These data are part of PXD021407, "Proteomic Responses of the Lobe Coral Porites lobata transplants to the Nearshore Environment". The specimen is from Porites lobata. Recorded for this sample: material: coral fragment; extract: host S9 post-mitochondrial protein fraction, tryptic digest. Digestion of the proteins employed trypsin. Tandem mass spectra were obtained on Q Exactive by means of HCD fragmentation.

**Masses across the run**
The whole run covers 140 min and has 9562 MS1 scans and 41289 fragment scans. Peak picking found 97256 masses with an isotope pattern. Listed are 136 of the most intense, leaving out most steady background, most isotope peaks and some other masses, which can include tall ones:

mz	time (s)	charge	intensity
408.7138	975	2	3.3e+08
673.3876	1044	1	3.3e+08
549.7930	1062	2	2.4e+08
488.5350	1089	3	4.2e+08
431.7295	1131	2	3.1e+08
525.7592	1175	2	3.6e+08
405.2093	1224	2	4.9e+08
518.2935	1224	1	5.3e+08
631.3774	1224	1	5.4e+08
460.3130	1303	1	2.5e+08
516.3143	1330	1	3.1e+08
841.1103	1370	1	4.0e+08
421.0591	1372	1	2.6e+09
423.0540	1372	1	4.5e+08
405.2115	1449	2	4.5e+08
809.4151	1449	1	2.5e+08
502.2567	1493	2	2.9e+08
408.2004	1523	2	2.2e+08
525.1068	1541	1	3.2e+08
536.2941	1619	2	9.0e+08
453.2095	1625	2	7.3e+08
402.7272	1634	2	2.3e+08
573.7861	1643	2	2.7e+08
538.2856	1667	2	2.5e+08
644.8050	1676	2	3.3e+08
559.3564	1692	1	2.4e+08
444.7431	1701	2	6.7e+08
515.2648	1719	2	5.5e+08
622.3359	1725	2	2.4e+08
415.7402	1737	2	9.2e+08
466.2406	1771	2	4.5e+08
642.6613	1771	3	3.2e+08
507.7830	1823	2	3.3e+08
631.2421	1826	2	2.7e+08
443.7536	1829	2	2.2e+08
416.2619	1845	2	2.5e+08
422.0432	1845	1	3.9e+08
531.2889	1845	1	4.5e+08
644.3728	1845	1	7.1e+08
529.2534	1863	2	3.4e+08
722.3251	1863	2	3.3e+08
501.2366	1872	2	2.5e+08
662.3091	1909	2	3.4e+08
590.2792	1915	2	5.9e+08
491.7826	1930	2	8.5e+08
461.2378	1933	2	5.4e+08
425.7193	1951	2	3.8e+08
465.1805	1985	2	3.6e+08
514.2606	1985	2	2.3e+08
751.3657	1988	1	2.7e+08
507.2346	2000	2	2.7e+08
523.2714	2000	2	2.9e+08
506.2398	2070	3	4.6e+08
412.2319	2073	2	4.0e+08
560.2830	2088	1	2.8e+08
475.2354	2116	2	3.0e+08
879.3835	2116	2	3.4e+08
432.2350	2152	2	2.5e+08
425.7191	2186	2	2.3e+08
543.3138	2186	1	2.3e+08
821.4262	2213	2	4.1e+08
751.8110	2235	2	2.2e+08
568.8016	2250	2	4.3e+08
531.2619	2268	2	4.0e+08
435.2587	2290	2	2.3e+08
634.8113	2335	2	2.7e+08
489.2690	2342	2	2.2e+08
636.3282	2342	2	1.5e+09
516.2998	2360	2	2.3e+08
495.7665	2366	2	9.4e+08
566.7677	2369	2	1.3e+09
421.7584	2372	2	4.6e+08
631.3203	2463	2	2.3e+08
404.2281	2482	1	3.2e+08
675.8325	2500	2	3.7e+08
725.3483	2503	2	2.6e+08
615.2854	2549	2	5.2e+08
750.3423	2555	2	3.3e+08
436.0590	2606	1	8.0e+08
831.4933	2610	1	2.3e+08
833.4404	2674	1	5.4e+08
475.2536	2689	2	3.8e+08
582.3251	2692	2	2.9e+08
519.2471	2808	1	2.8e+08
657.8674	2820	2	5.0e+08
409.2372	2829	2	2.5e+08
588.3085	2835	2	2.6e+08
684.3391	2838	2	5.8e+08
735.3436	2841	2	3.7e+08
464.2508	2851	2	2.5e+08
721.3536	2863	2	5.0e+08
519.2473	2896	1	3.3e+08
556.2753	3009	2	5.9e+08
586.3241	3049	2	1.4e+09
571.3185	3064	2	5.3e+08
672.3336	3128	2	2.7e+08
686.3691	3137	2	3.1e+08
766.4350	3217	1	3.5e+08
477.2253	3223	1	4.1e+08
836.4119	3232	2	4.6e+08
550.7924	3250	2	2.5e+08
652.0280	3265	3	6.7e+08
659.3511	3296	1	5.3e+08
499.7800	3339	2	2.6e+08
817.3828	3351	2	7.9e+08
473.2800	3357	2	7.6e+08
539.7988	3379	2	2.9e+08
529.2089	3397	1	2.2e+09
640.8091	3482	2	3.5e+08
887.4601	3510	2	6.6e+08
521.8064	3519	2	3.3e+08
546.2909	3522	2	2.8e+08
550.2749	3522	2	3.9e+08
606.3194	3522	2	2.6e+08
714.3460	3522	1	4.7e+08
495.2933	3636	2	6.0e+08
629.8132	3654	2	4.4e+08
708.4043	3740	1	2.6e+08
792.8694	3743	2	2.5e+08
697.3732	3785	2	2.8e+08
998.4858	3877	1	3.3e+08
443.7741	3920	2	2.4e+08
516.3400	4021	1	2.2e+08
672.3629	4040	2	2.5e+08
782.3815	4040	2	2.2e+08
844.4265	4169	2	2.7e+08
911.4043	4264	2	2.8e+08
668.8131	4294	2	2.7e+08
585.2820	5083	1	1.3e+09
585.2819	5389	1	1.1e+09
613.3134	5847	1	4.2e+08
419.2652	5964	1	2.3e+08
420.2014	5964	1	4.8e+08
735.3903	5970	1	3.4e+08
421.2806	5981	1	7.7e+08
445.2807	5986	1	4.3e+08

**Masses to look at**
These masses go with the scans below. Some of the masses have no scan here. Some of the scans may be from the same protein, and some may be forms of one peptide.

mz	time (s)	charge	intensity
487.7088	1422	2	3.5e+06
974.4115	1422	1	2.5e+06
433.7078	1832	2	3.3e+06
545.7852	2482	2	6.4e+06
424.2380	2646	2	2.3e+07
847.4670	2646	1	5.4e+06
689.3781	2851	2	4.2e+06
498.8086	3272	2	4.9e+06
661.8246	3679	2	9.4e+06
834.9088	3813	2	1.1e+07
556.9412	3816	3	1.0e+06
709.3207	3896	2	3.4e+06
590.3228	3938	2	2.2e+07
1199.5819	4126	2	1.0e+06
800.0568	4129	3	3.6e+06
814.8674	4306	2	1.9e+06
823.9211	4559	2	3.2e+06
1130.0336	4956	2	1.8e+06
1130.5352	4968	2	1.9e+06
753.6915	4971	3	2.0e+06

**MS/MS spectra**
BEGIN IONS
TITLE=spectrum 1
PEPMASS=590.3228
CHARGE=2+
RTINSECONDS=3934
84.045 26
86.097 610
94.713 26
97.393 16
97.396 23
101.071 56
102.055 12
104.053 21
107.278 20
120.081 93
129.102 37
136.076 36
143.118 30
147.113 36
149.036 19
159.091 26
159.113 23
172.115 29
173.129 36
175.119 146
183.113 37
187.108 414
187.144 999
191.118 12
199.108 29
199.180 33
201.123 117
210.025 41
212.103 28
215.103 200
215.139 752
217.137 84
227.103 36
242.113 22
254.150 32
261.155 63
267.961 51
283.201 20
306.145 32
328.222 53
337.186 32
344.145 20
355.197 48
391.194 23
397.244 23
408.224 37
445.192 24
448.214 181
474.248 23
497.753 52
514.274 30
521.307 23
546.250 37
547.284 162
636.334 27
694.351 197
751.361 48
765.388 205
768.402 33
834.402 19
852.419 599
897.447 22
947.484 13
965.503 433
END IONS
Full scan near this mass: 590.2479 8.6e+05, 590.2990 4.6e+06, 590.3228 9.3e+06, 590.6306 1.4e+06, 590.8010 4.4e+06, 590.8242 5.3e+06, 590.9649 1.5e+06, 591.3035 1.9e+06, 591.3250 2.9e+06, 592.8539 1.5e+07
Top hit: TLISAFVGTDR (confidence 0.85); alternatively TIISAFVGTDR (confidence 0.10)
The I/L forms fit the peaks equally well.
Peak identities (top candidate):
187.144: a2
215.139: b2
86.097: imm. L/I
852.419: y8
965.503: y9
765.388: y7
694.351: y6
448.214: y4
547.284: y5
175.119: y1
201.123: IS internal
120.081: imm. F
328.222: b3
183.113: IS-18 internal
173.129: IS-28 internal
306.145: SAF internal
391.194: y3
397.244: b4-18
474.248: y9-18(2+)
834.402: y8-18

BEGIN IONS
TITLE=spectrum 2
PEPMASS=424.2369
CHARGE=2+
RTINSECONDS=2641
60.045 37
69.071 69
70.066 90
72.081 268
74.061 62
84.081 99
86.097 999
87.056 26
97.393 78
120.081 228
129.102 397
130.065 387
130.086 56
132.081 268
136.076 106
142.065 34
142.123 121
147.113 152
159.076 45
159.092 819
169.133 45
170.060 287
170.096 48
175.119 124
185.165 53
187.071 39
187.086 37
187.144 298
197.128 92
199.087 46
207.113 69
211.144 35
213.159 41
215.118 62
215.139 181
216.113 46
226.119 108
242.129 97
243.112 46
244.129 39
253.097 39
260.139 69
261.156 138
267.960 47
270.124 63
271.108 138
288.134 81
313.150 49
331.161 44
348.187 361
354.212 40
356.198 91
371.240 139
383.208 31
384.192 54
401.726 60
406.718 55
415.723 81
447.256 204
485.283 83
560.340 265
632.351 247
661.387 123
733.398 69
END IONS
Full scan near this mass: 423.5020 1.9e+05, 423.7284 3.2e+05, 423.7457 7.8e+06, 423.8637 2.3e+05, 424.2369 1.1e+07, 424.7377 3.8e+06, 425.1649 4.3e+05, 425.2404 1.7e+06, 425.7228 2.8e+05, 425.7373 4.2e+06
Top hit: WTLVSNK (confidence 0.99)
Peak identities:
86.097: imm. L/I
159.092: imm. W
129.102: y1-18
348.187: y3
187.144: TL-28 internal
72.081: imm. V
560.340: y5
447.256: y4
215.139: TL internal
147.113: y1
261.156: y2
661.387: y6
84.081: imm. K-17
197.128: TL-18 internal
415.723: precursor-17(2+)
288.134: b2
260.139: a2
270.124: b2-18
74.061: imm. T
130.086: y1-17
185.165: LV-28 internal
331.161: y3-17
213.159: LV internal
244.129: y2-17
60.045: imm. S
383.208: b3-18
87.056: imm. N

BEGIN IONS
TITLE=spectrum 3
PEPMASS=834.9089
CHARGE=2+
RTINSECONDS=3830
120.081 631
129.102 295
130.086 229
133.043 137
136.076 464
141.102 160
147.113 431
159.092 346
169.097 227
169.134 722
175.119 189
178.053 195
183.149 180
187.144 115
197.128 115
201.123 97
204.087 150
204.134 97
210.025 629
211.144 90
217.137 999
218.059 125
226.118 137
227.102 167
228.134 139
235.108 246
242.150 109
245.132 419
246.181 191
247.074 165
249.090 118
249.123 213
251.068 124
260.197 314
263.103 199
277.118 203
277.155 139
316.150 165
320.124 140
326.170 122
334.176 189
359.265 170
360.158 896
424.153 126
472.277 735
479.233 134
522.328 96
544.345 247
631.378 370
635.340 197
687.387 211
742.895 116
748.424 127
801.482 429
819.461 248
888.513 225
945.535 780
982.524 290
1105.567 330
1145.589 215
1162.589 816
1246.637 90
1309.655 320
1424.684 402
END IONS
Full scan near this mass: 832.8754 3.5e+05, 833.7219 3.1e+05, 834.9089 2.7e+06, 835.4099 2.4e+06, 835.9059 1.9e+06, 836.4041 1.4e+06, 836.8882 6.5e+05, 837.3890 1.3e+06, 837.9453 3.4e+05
Top hit: IMDFGC[Carbamidomethyl]GSGLSGQVLK (confidence 0.99)
Peak identities:
217.137: a2
360.158: b3
1162.589: y12
945.535: y10
120.081: imm. F
147.113: y1
801.482: y8
245.132: b2
1424.684: y14
631.378: y6
1105.567: y11
1309.655: y13
260.197: y2
129.102: y1-18
544.345: y5
235.108: DF-28 internal
130.086: y1-17
888.513: y9
263.103: DF internal
359.265: y3
247.074: MD internal
320.124: DFG internal
228.134: QV internal
133.043: imm. C(cam)
218.059: GC[Carbamidomethyl] internal
201.123: LS internal

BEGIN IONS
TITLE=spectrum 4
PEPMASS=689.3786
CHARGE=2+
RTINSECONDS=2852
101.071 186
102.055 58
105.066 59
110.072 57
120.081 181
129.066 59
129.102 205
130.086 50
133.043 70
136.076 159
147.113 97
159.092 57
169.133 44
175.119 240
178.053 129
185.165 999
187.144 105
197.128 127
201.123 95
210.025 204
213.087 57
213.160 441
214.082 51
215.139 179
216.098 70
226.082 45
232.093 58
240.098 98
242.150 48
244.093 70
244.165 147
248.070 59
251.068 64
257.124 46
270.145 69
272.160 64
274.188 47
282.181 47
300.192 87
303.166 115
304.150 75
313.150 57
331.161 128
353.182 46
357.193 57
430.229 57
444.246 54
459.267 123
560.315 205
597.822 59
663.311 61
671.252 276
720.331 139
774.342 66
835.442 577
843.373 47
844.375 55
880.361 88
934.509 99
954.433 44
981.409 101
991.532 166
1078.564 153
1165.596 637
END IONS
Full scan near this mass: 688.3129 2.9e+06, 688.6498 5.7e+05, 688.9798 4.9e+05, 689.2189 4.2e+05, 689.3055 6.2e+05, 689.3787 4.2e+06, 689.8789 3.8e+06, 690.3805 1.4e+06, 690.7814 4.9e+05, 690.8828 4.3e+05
Top hit: VISSGVFQTGQVR (confidence 0.99)
Peak identities:
185.165: a2
1165.596: y11
835.442: y7
213.160: b2
175.119: y1
560.315: y5
101.071: imm. Q
120.081: imm. F
991.532: y9
1078.564: y10
331.161: SSGV internal
459.267: y4
934.509: y8
201.123: IS internal
300.192: b3
232.093: SSG internal
444.246: b5
214.082: SSG-18 internal
274.188: y2
282.181: b3-18

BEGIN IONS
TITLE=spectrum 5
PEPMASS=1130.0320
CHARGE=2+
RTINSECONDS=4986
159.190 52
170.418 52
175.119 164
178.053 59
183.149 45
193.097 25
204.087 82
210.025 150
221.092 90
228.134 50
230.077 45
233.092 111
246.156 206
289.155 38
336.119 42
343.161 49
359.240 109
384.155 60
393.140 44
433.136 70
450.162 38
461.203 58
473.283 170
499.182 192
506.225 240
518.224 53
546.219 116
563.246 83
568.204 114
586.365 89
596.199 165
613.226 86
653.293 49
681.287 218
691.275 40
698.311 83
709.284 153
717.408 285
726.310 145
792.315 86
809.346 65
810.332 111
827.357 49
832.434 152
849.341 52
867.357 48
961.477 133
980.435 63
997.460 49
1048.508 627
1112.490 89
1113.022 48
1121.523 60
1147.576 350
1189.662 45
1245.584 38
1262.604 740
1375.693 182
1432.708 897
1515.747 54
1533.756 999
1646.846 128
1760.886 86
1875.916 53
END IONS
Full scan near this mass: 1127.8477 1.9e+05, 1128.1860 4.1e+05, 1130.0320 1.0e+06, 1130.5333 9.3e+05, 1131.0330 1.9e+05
Top hit: YGYDNLTGLDVSEDMLNIAR (confidence 0.99)
Peak identities:
1533.756: y14
1432.708: y13
1262.604: y11
1048.508: y9
1147.576: y10
717.408: y6
506.225: YDNL internal
246.156: y2
499.182: b4
1375.693: y12
473.283: y4
596.199: b5-17
175.119: y1
709.284: b6-17
832.434: y7
726.310: b6
961.477: y8
1646.846: y15
810.332: b7-17
359.240: y3
221.092: b2
1112.490: b10
586.365: y5
1760.886: y16
613.226: b5
698.311: a6
809.346: b7-18
980.435: b9-17
384.155: b3
1121.523: precursor-17(2+)
1515.747: y14-18
1875.916: y17
228.134: NL internal
343.161: DNL internal
997.460: b9
827.357: b7
867.357: b8-17
230.077: DN internal
393.140: YDN internal
336.119: GYD internal
1245.584: y11-17
450.162: GYDN internal
193.097: a2

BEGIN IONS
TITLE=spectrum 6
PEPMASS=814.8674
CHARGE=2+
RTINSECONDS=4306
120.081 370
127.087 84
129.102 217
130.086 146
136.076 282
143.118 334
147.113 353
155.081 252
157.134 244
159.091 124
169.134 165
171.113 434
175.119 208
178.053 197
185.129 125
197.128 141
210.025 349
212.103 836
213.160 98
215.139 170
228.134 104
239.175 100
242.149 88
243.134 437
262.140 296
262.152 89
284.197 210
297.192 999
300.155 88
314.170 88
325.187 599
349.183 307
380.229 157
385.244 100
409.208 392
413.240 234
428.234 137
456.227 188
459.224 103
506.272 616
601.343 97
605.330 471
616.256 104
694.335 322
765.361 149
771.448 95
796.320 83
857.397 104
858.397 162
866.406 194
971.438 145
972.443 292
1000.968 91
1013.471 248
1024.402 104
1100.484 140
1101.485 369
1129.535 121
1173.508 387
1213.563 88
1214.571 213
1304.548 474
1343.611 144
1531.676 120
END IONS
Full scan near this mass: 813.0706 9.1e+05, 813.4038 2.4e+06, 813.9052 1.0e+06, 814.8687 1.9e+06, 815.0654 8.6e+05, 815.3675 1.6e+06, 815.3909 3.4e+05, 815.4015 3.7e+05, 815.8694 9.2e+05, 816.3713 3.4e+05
Top hit: PGGIMC[Carbamidomethyl]FTC[Carbamidomethyl]PVFDK (confidence 0.99)
Peak identities:
297.192: a4
212.103: b3
325.187: b4
1304.548: y10
605.330: y5
409.208: y3
1173.508: y9
120.081: imm. F
147.113: y1
262.140: y2
155.081: b2
1013.471: y8
129.102: y1-18
866.406: y7
456.227: b5
765.361: y6
130.086: y1-17
428.234: a5
1531.676: y13
228.134: GGI internal
616.256: b6
1024.402: b9
459.224: PVFD internal
127.087: a2

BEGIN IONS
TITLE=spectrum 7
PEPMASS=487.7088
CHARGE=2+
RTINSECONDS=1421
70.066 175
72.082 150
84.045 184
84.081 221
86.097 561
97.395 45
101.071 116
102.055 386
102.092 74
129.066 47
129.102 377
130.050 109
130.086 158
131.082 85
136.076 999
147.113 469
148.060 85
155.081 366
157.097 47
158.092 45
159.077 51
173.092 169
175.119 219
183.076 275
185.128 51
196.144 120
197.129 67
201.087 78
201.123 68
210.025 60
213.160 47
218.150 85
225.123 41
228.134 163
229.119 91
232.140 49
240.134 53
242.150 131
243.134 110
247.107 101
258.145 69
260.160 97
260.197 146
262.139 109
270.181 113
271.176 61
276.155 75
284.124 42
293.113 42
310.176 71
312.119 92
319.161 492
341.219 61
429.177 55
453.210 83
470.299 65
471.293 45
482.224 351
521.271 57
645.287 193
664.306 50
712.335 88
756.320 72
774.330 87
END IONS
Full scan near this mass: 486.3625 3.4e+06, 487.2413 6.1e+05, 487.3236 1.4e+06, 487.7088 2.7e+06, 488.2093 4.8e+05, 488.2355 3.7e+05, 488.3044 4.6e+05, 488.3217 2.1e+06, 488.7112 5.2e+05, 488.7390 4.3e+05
Top hit: EAEYYGDK (confidence 0.99)
Peak identities:
136.076: imm. Y
319.161: y3
147.113: y1
102.055: a1
129.102: y1-18
482.224: y4
183.076: b2-18
84.081: imm. K-17
645.287: y5
84.045: imm. E-18
173.092: a2
130.086: y1-17
262.139: y2
312.119: b3-18
774.330: y6
201.087: b2
756.320: y6-18
293.113: EY internal

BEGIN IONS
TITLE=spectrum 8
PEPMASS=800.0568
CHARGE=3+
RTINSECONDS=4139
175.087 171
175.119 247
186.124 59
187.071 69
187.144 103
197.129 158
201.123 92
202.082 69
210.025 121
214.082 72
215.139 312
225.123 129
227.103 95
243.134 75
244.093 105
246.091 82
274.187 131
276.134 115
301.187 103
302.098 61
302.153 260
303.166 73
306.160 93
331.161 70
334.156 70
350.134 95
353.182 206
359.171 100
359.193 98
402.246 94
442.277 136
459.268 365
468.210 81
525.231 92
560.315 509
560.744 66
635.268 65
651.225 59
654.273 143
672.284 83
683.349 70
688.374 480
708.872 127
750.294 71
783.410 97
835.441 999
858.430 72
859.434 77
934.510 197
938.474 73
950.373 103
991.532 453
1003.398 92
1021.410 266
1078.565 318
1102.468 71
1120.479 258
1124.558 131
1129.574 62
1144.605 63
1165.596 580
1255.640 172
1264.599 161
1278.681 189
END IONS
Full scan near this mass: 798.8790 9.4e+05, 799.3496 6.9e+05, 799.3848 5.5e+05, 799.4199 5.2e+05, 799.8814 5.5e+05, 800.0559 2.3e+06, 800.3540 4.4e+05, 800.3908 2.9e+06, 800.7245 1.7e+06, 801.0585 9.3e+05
Compared with scan 4, this peptide measures about 1020.41 Da heavier. Recurring here: that scan's y2, y4, y5, y7, y8, y9, y10 and y11.
Top hit: EIQDGEYDAVISSGVFQTGQVR (confidence 0.99)
Peak identities:
835.441: y7
1165.596: y11
560.315: y5
688.374: y6
991.532: y9
459.268: y4
1078.565: y10
215.139: a2
1021.410: b9
1120.479: b10
175.119: y1
353.182: b3-18
934.510: y8
1278.681: y12
654.273: b6-18
274.187: y2
225.123: b2-18
276.134: FQ internal
244.093: QD internal
950.373: b8
350.134: GEY internal
402.246: y3
525.231: b5-18
201.123: IS internal
1003.398: b9-18
672.284: b6
468.210: b4-18
243.134: b2
1102.468: b10-18
331.161: SSGV internal
187.071: GE internal
302.098: DGE internal

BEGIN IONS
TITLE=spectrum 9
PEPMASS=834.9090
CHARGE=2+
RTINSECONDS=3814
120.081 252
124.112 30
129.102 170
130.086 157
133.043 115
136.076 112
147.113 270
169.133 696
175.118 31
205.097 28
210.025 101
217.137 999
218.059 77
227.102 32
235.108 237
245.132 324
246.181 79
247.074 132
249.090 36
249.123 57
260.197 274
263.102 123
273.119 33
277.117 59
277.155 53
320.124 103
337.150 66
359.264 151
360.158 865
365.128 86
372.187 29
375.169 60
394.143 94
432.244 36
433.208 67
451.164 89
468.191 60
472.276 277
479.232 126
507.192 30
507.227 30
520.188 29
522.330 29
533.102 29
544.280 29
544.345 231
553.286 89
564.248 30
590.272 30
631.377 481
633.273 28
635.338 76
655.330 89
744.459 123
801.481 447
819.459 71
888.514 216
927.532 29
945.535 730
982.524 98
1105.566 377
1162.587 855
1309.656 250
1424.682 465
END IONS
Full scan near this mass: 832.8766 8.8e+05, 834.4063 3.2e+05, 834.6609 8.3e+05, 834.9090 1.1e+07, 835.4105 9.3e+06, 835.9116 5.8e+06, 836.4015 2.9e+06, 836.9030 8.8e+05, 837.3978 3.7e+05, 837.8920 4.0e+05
Same precursor as scan 3 and at about the same time. Shared peaks include that scan's y6, y8, y9, y10, y11, y12, y13 and y14.
Top hit: IMDFGC[Carbamidomethyl]GSGLSGQVLK (confidence 0.99)
Peak identities:
217.137: a2
360.158: b3
1162.587: y12
945.535: y10
631.377: y6
1424.682: y14
801.481: y8
1105.566: y11
245.132: b2
260.197: y2
147.113: y1
120.081: imm. F
1309.656: y13
235.108: DF-28 internal
544.345: y5
888.514: y9
129.102: y1-18
130.086: y1-17
359.264: y3
247.074: MD internal
479.232: a4
744.459: y7
263.102: DF internal
133.043: imm. C(cam)
320.124: DFG internal
394.143: MDF internal
655.330: y13(2+)
451.164: MDFG internal
553.286: y11(2+)
365.128: FGC[Carbamidomethyl] internal
218.059: GC[Carbamidomethyl] internal
273.119: SGQ internal
564.248: b5
507.227: b4
927.532: y10-18
544.280: y11-18(2+)
372.187: SGQV internal
205.097: FG internal

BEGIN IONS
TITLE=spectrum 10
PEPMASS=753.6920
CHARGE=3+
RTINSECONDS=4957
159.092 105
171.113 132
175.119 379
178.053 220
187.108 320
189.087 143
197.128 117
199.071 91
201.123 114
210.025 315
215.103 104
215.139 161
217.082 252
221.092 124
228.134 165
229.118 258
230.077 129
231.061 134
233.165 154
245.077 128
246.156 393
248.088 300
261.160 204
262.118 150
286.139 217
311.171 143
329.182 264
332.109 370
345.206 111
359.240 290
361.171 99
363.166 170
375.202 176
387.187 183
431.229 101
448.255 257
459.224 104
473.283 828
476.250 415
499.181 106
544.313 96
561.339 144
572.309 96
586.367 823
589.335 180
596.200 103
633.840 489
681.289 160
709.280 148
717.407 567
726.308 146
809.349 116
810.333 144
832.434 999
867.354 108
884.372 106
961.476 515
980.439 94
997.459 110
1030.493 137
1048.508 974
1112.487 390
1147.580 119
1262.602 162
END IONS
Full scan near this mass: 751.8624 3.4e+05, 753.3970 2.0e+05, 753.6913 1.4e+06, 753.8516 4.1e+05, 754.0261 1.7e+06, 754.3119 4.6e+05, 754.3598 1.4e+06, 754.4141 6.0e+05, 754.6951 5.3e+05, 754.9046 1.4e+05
Same neutral mass as scan 5, in a different charge state and at about the same time. Recurring here: scan 5's y4, y5, y6, y7, y8, y9, y10 and y11.
Top hit: YGYDNLTGLDVSEDMLNIAR (confidence 0.99)
Peak identities:
832.434: y7
1048.508: y9
473.283: y4
586.367: y5
717.407: y6
961.476: y8
246.156: y2
1112.487: b10
175.119: y1
332.109: SED internal
187.108: VS internal
359.240: y3
329.182: NLT internal
229.118: LD internal
217.082: SE internal
286.139: GLD internal
387.187: TGLD internal
228.134: NL internal
1262.602: y11
215.139: LT internal
709.280: b6-17
726.308: b6
810.333: b7-17
189.087: SE-28 internal
311.171: NLT-18 internal
1030.493: y9-18
171.113: GL internal
230.077: DN internal
245.077: ED internal
221.092: b2
1147.580: y10
197.128: LT-18 internal
809.349: b7-18
201.123: LD-28 internal
997.459: b9
867.354: b8-17
499.181: b4
884.372: b8
215.103: DV internal
596.200: b5-17
980.439: b9-17
199.071: SE-18 internal

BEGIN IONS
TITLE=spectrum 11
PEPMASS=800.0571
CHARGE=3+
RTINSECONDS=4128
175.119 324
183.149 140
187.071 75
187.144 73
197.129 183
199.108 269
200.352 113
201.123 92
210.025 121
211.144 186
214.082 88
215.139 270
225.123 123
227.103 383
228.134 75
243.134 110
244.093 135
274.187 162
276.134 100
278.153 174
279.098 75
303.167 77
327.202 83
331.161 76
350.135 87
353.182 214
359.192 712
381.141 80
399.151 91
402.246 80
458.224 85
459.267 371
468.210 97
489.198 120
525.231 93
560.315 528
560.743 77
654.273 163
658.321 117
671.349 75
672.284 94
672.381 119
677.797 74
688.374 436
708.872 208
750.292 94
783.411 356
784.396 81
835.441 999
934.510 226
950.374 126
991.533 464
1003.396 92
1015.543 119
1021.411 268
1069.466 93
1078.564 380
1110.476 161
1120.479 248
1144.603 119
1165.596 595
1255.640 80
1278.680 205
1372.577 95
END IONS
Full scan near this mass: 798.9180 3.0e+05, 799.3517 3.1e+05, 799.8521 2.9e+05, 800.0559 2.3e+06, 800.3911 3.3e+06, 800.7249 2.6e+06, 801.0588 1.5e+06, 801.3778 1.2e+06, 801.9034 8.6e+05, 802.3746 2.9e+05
The same precursor as scan 8 and at about the same time. Recurring here: that scan's y5, y6, y7, y8, y9, y10, y11 and y12.
Top hit: EIQDGEYDAVISSGVFQTGQVR (confidence 0.99)
Peak identities:
835.441: y7
1165.596: y11
560.315: y5
991.533: y9
688.374: y6
1078.564: y10
459.267: y4
175.119: y1
215.139: a2
1021.411: b9
1120.479: b10
934.510: y8
353.182: b3-18
1278.680: y12
654.273: b6-18
274.187: y2
244.093: QD internal
950.374: b8
225.123: b2-18
243.134: b2
276.134: FQ internal
468.210: b4-18
672.284: b6
525.231: b5-18
201.123: IS internal
1003.396: b9-18
350.135: GEY internal
402.246: y3
331.161: SSGV internal
279.098: YD internal
228.134: QV internal
671.349: y6-17
187.071: GE internal

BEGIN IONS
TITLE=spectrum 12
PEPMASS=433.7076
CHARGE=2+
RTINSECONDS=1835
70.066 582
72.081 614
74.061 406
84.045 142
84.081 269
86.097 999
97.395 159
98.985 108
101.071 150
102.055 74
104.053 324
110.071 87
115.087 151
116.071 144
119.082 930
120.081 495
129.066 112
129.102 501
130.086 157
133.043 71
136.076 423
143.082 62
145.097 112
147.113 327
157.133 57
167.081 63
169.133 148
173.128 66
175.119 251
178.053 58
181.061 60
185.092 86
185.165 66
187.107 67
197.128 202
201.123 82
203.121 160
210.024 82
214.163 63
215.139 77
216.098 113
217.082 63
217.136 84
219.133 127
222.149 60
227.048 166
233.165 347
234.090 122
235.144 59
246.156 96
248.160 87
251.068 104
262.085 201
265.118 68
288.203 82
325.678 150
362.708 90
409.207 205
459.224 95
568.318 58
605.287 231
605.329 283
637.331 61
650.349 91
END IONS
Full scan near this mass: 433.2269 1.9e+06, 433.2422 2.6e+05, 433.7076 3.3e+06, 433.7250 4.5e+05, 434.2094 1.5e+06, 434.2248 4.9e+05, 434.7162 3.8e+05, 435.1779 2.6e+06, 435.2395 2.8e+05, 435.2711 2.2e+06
Top hit: not identified

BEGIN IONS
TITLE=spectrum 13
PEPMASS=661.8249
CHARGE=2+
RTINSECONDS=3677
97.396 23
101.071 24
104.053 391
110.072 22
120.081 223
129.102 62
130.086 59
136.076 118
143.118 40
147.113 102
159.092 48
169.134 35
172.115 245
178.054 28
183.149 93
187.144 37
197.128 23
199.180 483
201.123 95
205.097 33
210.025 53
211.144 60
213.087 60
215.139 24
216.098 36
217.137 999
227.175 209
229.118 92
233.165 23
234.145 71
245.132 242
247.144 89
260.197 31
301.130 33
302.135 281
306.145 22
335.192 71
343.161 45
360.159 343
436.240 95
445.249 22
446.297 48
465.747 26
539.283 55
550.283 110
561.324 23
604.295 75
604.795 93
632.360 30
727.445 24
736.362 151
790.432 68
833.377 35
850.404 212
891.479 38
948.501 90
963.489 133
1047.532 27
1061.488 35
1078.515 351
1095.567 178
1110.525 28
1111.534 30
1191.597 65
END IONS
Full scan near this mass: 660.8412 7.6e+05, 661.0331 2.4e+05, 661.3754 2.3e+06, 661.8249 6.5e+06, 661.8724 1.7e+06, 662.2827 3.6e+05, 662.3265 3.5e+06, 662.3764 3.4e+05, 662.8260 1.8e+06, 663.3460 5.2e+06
Top hit: MLDLNWNTTSK (confidence 0.99)
Peak identities:
217.137: a2
104.053: imm. M
1078.515: y9
360.159: b3
245.132: b2
850.404: y7
736.362: y6
963.489: y8
550.283: y5
147.113: y1
436.240: y4
201.123: LD-28 internal
229.118: LD internal
234.145: y2
335.192: y3
1191.597: y10
129.102: y1-18
130.086: y1-17
159.092: imm. W
343.161: DLN internal
216.098: NT internal
833.377: y7-17
1061.488: y9-17
301.130: NW internal

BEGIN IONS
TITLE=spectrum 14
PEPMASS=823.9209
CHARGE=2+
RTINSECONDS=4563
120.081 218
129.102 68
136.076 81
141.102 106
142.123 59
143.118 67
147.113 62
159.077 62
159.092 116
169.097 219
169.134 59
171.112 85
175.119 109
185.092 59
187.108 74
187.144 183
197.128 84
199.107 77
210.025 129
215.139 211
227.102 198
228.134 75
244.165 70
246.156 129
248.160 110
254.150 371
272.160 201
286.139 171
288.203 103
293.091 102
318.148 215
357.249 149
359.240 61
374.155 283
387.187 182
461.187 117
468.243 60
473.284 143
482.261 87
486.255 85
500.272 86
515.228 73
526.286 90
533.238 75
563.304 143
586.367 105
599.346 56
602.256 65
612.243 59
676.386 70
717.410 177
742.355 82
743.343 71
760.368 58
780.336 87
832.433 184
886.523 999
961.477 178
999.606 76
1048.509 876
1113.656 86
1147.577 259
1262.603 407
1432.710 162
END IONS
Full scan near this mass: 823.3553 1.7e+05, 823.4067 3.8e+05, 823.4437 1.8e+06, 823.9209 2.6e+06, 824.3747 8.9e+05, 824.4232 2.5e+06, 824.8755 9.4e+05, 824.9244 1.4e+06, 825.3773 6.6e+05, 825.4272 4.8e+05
Against scan 5, the neutral mass is about 612.22 Da lighter. Recurring here: scan 5's y5, y6, y7, y8, y9, y10, y11 and y13. Moved by the same mass: that scan's b7 to 215.139 (b2 here), b10 to 500.272 (b5 here).
Top hit: LTGLDVSEDMLNIAR (confidence 0.90)
Peak identities:
1048.509: y9
1262.603: y11
254.150: b3-18
1147.577: y10
169.097: VS-18 internal
215.139: b2
272.160: b3
832.433: y7
187.144: a2
387.187: TGLD internal
961.477: y8
717.410: y6
286.139: GLD internal
1432.710: y13
473.284: y4
246.156: y2
175.119: y1
586.367: y5
482.261: b5-18
500.272: b5
171.112: GL internal
197.128: b2-18
228.134: LN internal
187.108: VS internal
244.165: a3
143.118: GL-28 internal
159.077: TG internal
359.240: y3
599.346: b6

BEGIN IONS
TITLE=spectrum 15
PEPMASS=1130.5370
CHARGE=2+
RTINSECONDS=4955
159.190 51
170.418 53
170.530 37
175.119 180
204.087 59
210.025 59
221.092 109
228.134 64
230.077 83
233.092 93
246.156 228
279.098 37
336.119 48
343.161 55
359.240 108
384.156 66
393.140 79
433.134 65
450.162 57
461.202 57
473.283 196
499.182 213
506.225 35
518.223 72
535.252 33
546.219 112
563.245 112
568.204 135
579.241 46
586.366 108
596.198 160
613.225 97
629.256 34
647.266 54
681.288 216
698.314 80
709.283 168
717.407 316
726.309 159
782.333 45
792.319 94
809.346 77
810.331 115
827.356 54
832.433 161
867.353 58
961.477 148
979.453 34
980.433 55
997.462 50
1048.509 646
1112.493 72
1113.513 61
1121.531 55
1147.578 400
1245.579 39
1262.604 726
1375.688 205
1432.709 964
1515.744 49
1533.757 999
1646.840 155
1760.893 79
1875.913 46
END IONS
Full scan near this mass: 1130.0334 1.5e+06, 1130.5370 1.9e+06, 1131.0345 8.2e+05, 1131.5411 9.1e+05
Top hit: YGYDNLTGLDVSEDMLNIAR as its M+1 isotope (confidence 0.99)
Peak identities:
1533.757: y14
1432.709: y13
1262.604: y11
1048.509: y9
1147.578: y10
717.407: y6
246.156: y2
499.182: b4
1375.688: y12
473.283: y4
175.119: y1
709.283: b6-17
832.433: y7
596.198: b5-17
726.309: b6
1646.840: y15
961.477: y8
810.331: b7-17
221.092: b2
359.240: y3
586.366: y5
613.225: b5
230.077: DN internal
698.314: a6
1760.893: y16
393.140: YDN internal
809.346: b7-18
1112.493: b10
384.156: b3
228.134: NL internal
867.353: b8-17
450.162: GYDN internal
980.433: b9-17
343.161: DNL internal
827.356: b7
997.462: b9
1515.744: y14-18
336.119: GYD internal
1875.913: y17
1245.579: y11-17
279.098: YD internal
506.225: YDNL internal
979.453: b9-18

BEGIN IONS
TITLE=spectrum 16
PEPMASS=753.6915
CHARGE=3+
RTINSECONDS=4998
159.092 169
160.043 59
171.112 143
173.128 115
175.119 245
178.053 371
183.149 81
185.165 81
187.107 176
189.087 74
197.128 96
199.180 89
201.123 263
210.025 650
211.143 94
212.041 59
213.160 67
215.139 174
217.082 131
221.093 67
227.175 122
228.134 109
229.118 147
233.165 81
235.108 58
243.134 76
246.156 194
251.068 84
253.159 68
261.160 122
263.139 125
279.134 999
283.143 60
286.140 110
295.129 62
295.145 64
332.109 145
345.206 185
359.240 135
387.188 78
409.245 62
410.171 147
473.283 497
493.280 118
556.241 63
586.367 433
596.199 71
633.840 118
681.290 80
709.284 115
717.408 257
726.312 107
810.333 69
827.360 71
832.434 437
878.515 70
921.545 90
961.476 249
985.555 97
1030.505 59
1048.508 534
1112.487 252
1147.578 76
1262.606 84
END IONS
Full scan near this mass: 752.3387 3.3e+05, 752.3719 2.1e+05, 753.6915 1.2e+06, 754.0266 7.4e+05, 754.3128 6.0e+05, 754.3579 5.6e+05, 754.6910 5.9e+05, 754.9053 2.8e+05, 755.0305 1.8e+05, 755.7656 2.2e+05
Same precursor as scan 10. Recurring here: scan 10's y4, y5, y6, y7, y8, y9, y10 and y11.
Top hit: YGYDNLTGLDVSEDMLNIAR (confidence 0.99)
Peak identities:
1048.508: y9
473.283: y4
832.434: y7
586.367: y5
717.408: y6
1112.487: b10
961.476: y8
175.119: y1
246.156: y2
332.109: SED internal
359.240: y3
709.284: b6-17
286.140: GLD internal
726.312: b6
1262.606: y11
387.188: TGLD internal
1147.578: y10
827.360: b7
596.199: b5-17
810.333: b7-17
221.093: b2
1030.505: y9-18

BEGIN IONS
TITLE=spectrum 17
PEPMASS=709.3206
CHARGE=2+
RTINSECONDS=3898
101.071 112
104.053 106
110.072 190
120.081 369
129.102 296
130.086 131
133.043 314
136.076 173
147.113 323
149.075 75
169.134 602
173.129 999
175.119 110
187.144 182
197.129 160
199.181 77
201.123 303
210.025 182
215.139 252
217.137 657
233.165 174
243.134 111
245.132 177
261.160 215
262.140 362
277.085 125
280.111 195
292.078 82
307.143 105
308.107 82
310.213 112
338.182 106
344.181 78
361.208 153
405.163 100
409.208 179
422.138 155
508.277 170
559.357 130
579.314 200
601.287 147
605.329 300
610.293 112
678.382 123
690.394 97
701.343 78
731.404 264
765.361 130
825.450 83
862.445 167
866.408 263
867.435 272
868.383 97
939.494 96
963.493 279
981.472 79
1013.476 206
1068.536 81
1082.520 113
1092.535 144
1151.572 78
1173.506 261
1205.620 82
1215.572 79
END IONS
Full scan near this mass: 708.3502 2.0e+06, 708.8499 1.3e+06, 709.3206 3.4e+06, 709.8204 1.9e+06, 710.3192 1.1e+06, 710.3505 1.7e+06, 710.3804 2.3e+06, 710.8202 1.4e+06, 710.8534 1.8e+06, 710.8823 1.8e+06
Relative to scan 6, this peptide measures about 211.09 Da lighter. Recurring here: scan 6's y1, y2, y3, y5, y6, y7, y8 and y9. Shifted by that mass: that scan's b5 to 245.132 (b2 here), b6 to 405.163 (b3 here).
Top hit: IMC[Carbamidomethyl]FTC[Carbamidomethyl]PVFDK (confidence 0.99)
Peak identities:
217.137: a2
120.081: imm. F
262.140: y2
147.113: y1
133.043: imm. C(cam)
605.329: y5
129.102: y1-18
866.408: y7
1173.506: y9
1013.476: y8
409.208: y3
245.132: b2
508.277: y4
130.086: y1-17
765.361: y6
104.053: imm. M
405.163: b3

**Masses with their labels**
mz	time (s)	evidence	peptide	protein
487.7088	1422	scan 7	EAEYYGDK	Methyltransferase type 11 domain-containing protein (A0ABN8NND1)
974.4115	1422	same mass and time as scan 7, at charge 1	EAEYYGDK	Methyltransferase type 11 domain-containing protein (A0ABN8NND1)
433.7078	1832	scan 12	unassigned	-
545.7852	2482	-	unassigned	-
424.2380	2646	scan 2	WTLVSNK	Methyltransferase type 11 domain-containing protein (A0ABN8NND1)
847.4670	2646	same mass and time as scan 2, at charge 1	WTLVSNK	Methyltransferase type 11 domain-containing protein (A0ABN8NND1)
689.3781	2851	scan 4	VISSGVFQTGQVR	Methyltransferase type 11 domain-containing protein (A0ABN8NND1)
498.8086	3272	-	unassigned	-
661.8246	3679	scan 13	MLDLNWNTTSK	Methyltransferase type 11 domain-containing protein (A0ABN8NND1)
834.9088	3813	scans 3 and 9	IMDFGC[Carbamidomethyl]GSGLSGQVLK	Methyltransferase type 11 domain-containing protein (A0ABN8NND1)
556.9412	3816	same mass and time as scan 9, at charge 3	IMDFGC[Carbamidomethyl]GSGLSGQVLK	Methyltransferase type 11 domain-containing protein (A0ABN8NND1)
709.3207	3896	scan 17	IMC[Carbamidomethyl]FTC[Carbamidomethyl]PVFDK	Methyltransferase type 11 domain-containing protein (A0ABN8NND1)
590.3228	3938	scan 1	TLISAFVGTDR	Methyltransferase type 11 domain-containing protein (A0ABN8NND1)
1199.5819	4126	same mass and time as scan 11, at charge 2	EIQDGEYDAVISSGVFQTGQVR	Methyltransferase type 11 domain-containing protein (A0ABN8NND1)
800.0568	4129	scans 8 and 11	EIQDGEYDAVISSGVFQTGQVR	Methyltransferase type 11 domain-containing protein (A0ABN8NND1)
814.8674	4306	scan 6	PGGIMC[Carbamidomethyl]FTC[Carbamidomethyl]PVFDK	Methyltransferase type 11 domain-containing protein (A0ABN8NND1)
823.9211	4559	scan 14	LTGLDVSEDMLNIAR	Methyltransferase type 11 domain-containing protein (A0ABN8NND1)
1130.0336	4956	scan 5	YGYDNLTGLDVSEDMLNIAR	Methyltransferase type 11 domain-containing protein (A0ABN8NND1)
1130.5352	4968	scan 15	YGYDNLTGLDVSEDMLNIAR as its M+1 isotope	Methyltransferase type 11 domain-containing protein (A0ABN8NND1)
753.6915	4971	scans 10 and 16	YGYDNLTGLDVSEDMLNIAR	Methyltransferase type 11 domain-containing protein (A0ABN8NND1)

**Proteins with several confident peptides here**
- Scans 1, 2, 3, 4, 5, 6, 7, 8, 9, 10, 11, 13, 14, 15, 16 and 17: 11 peptides of Methyltransferase type 11 domain-containing protein (PLOB_00024209, A0ABN8NND1). These scans cover residues 14-24, 80-95, 98-117, 124-134, 137-158, 171-184 and 202-216 of its 234 residues.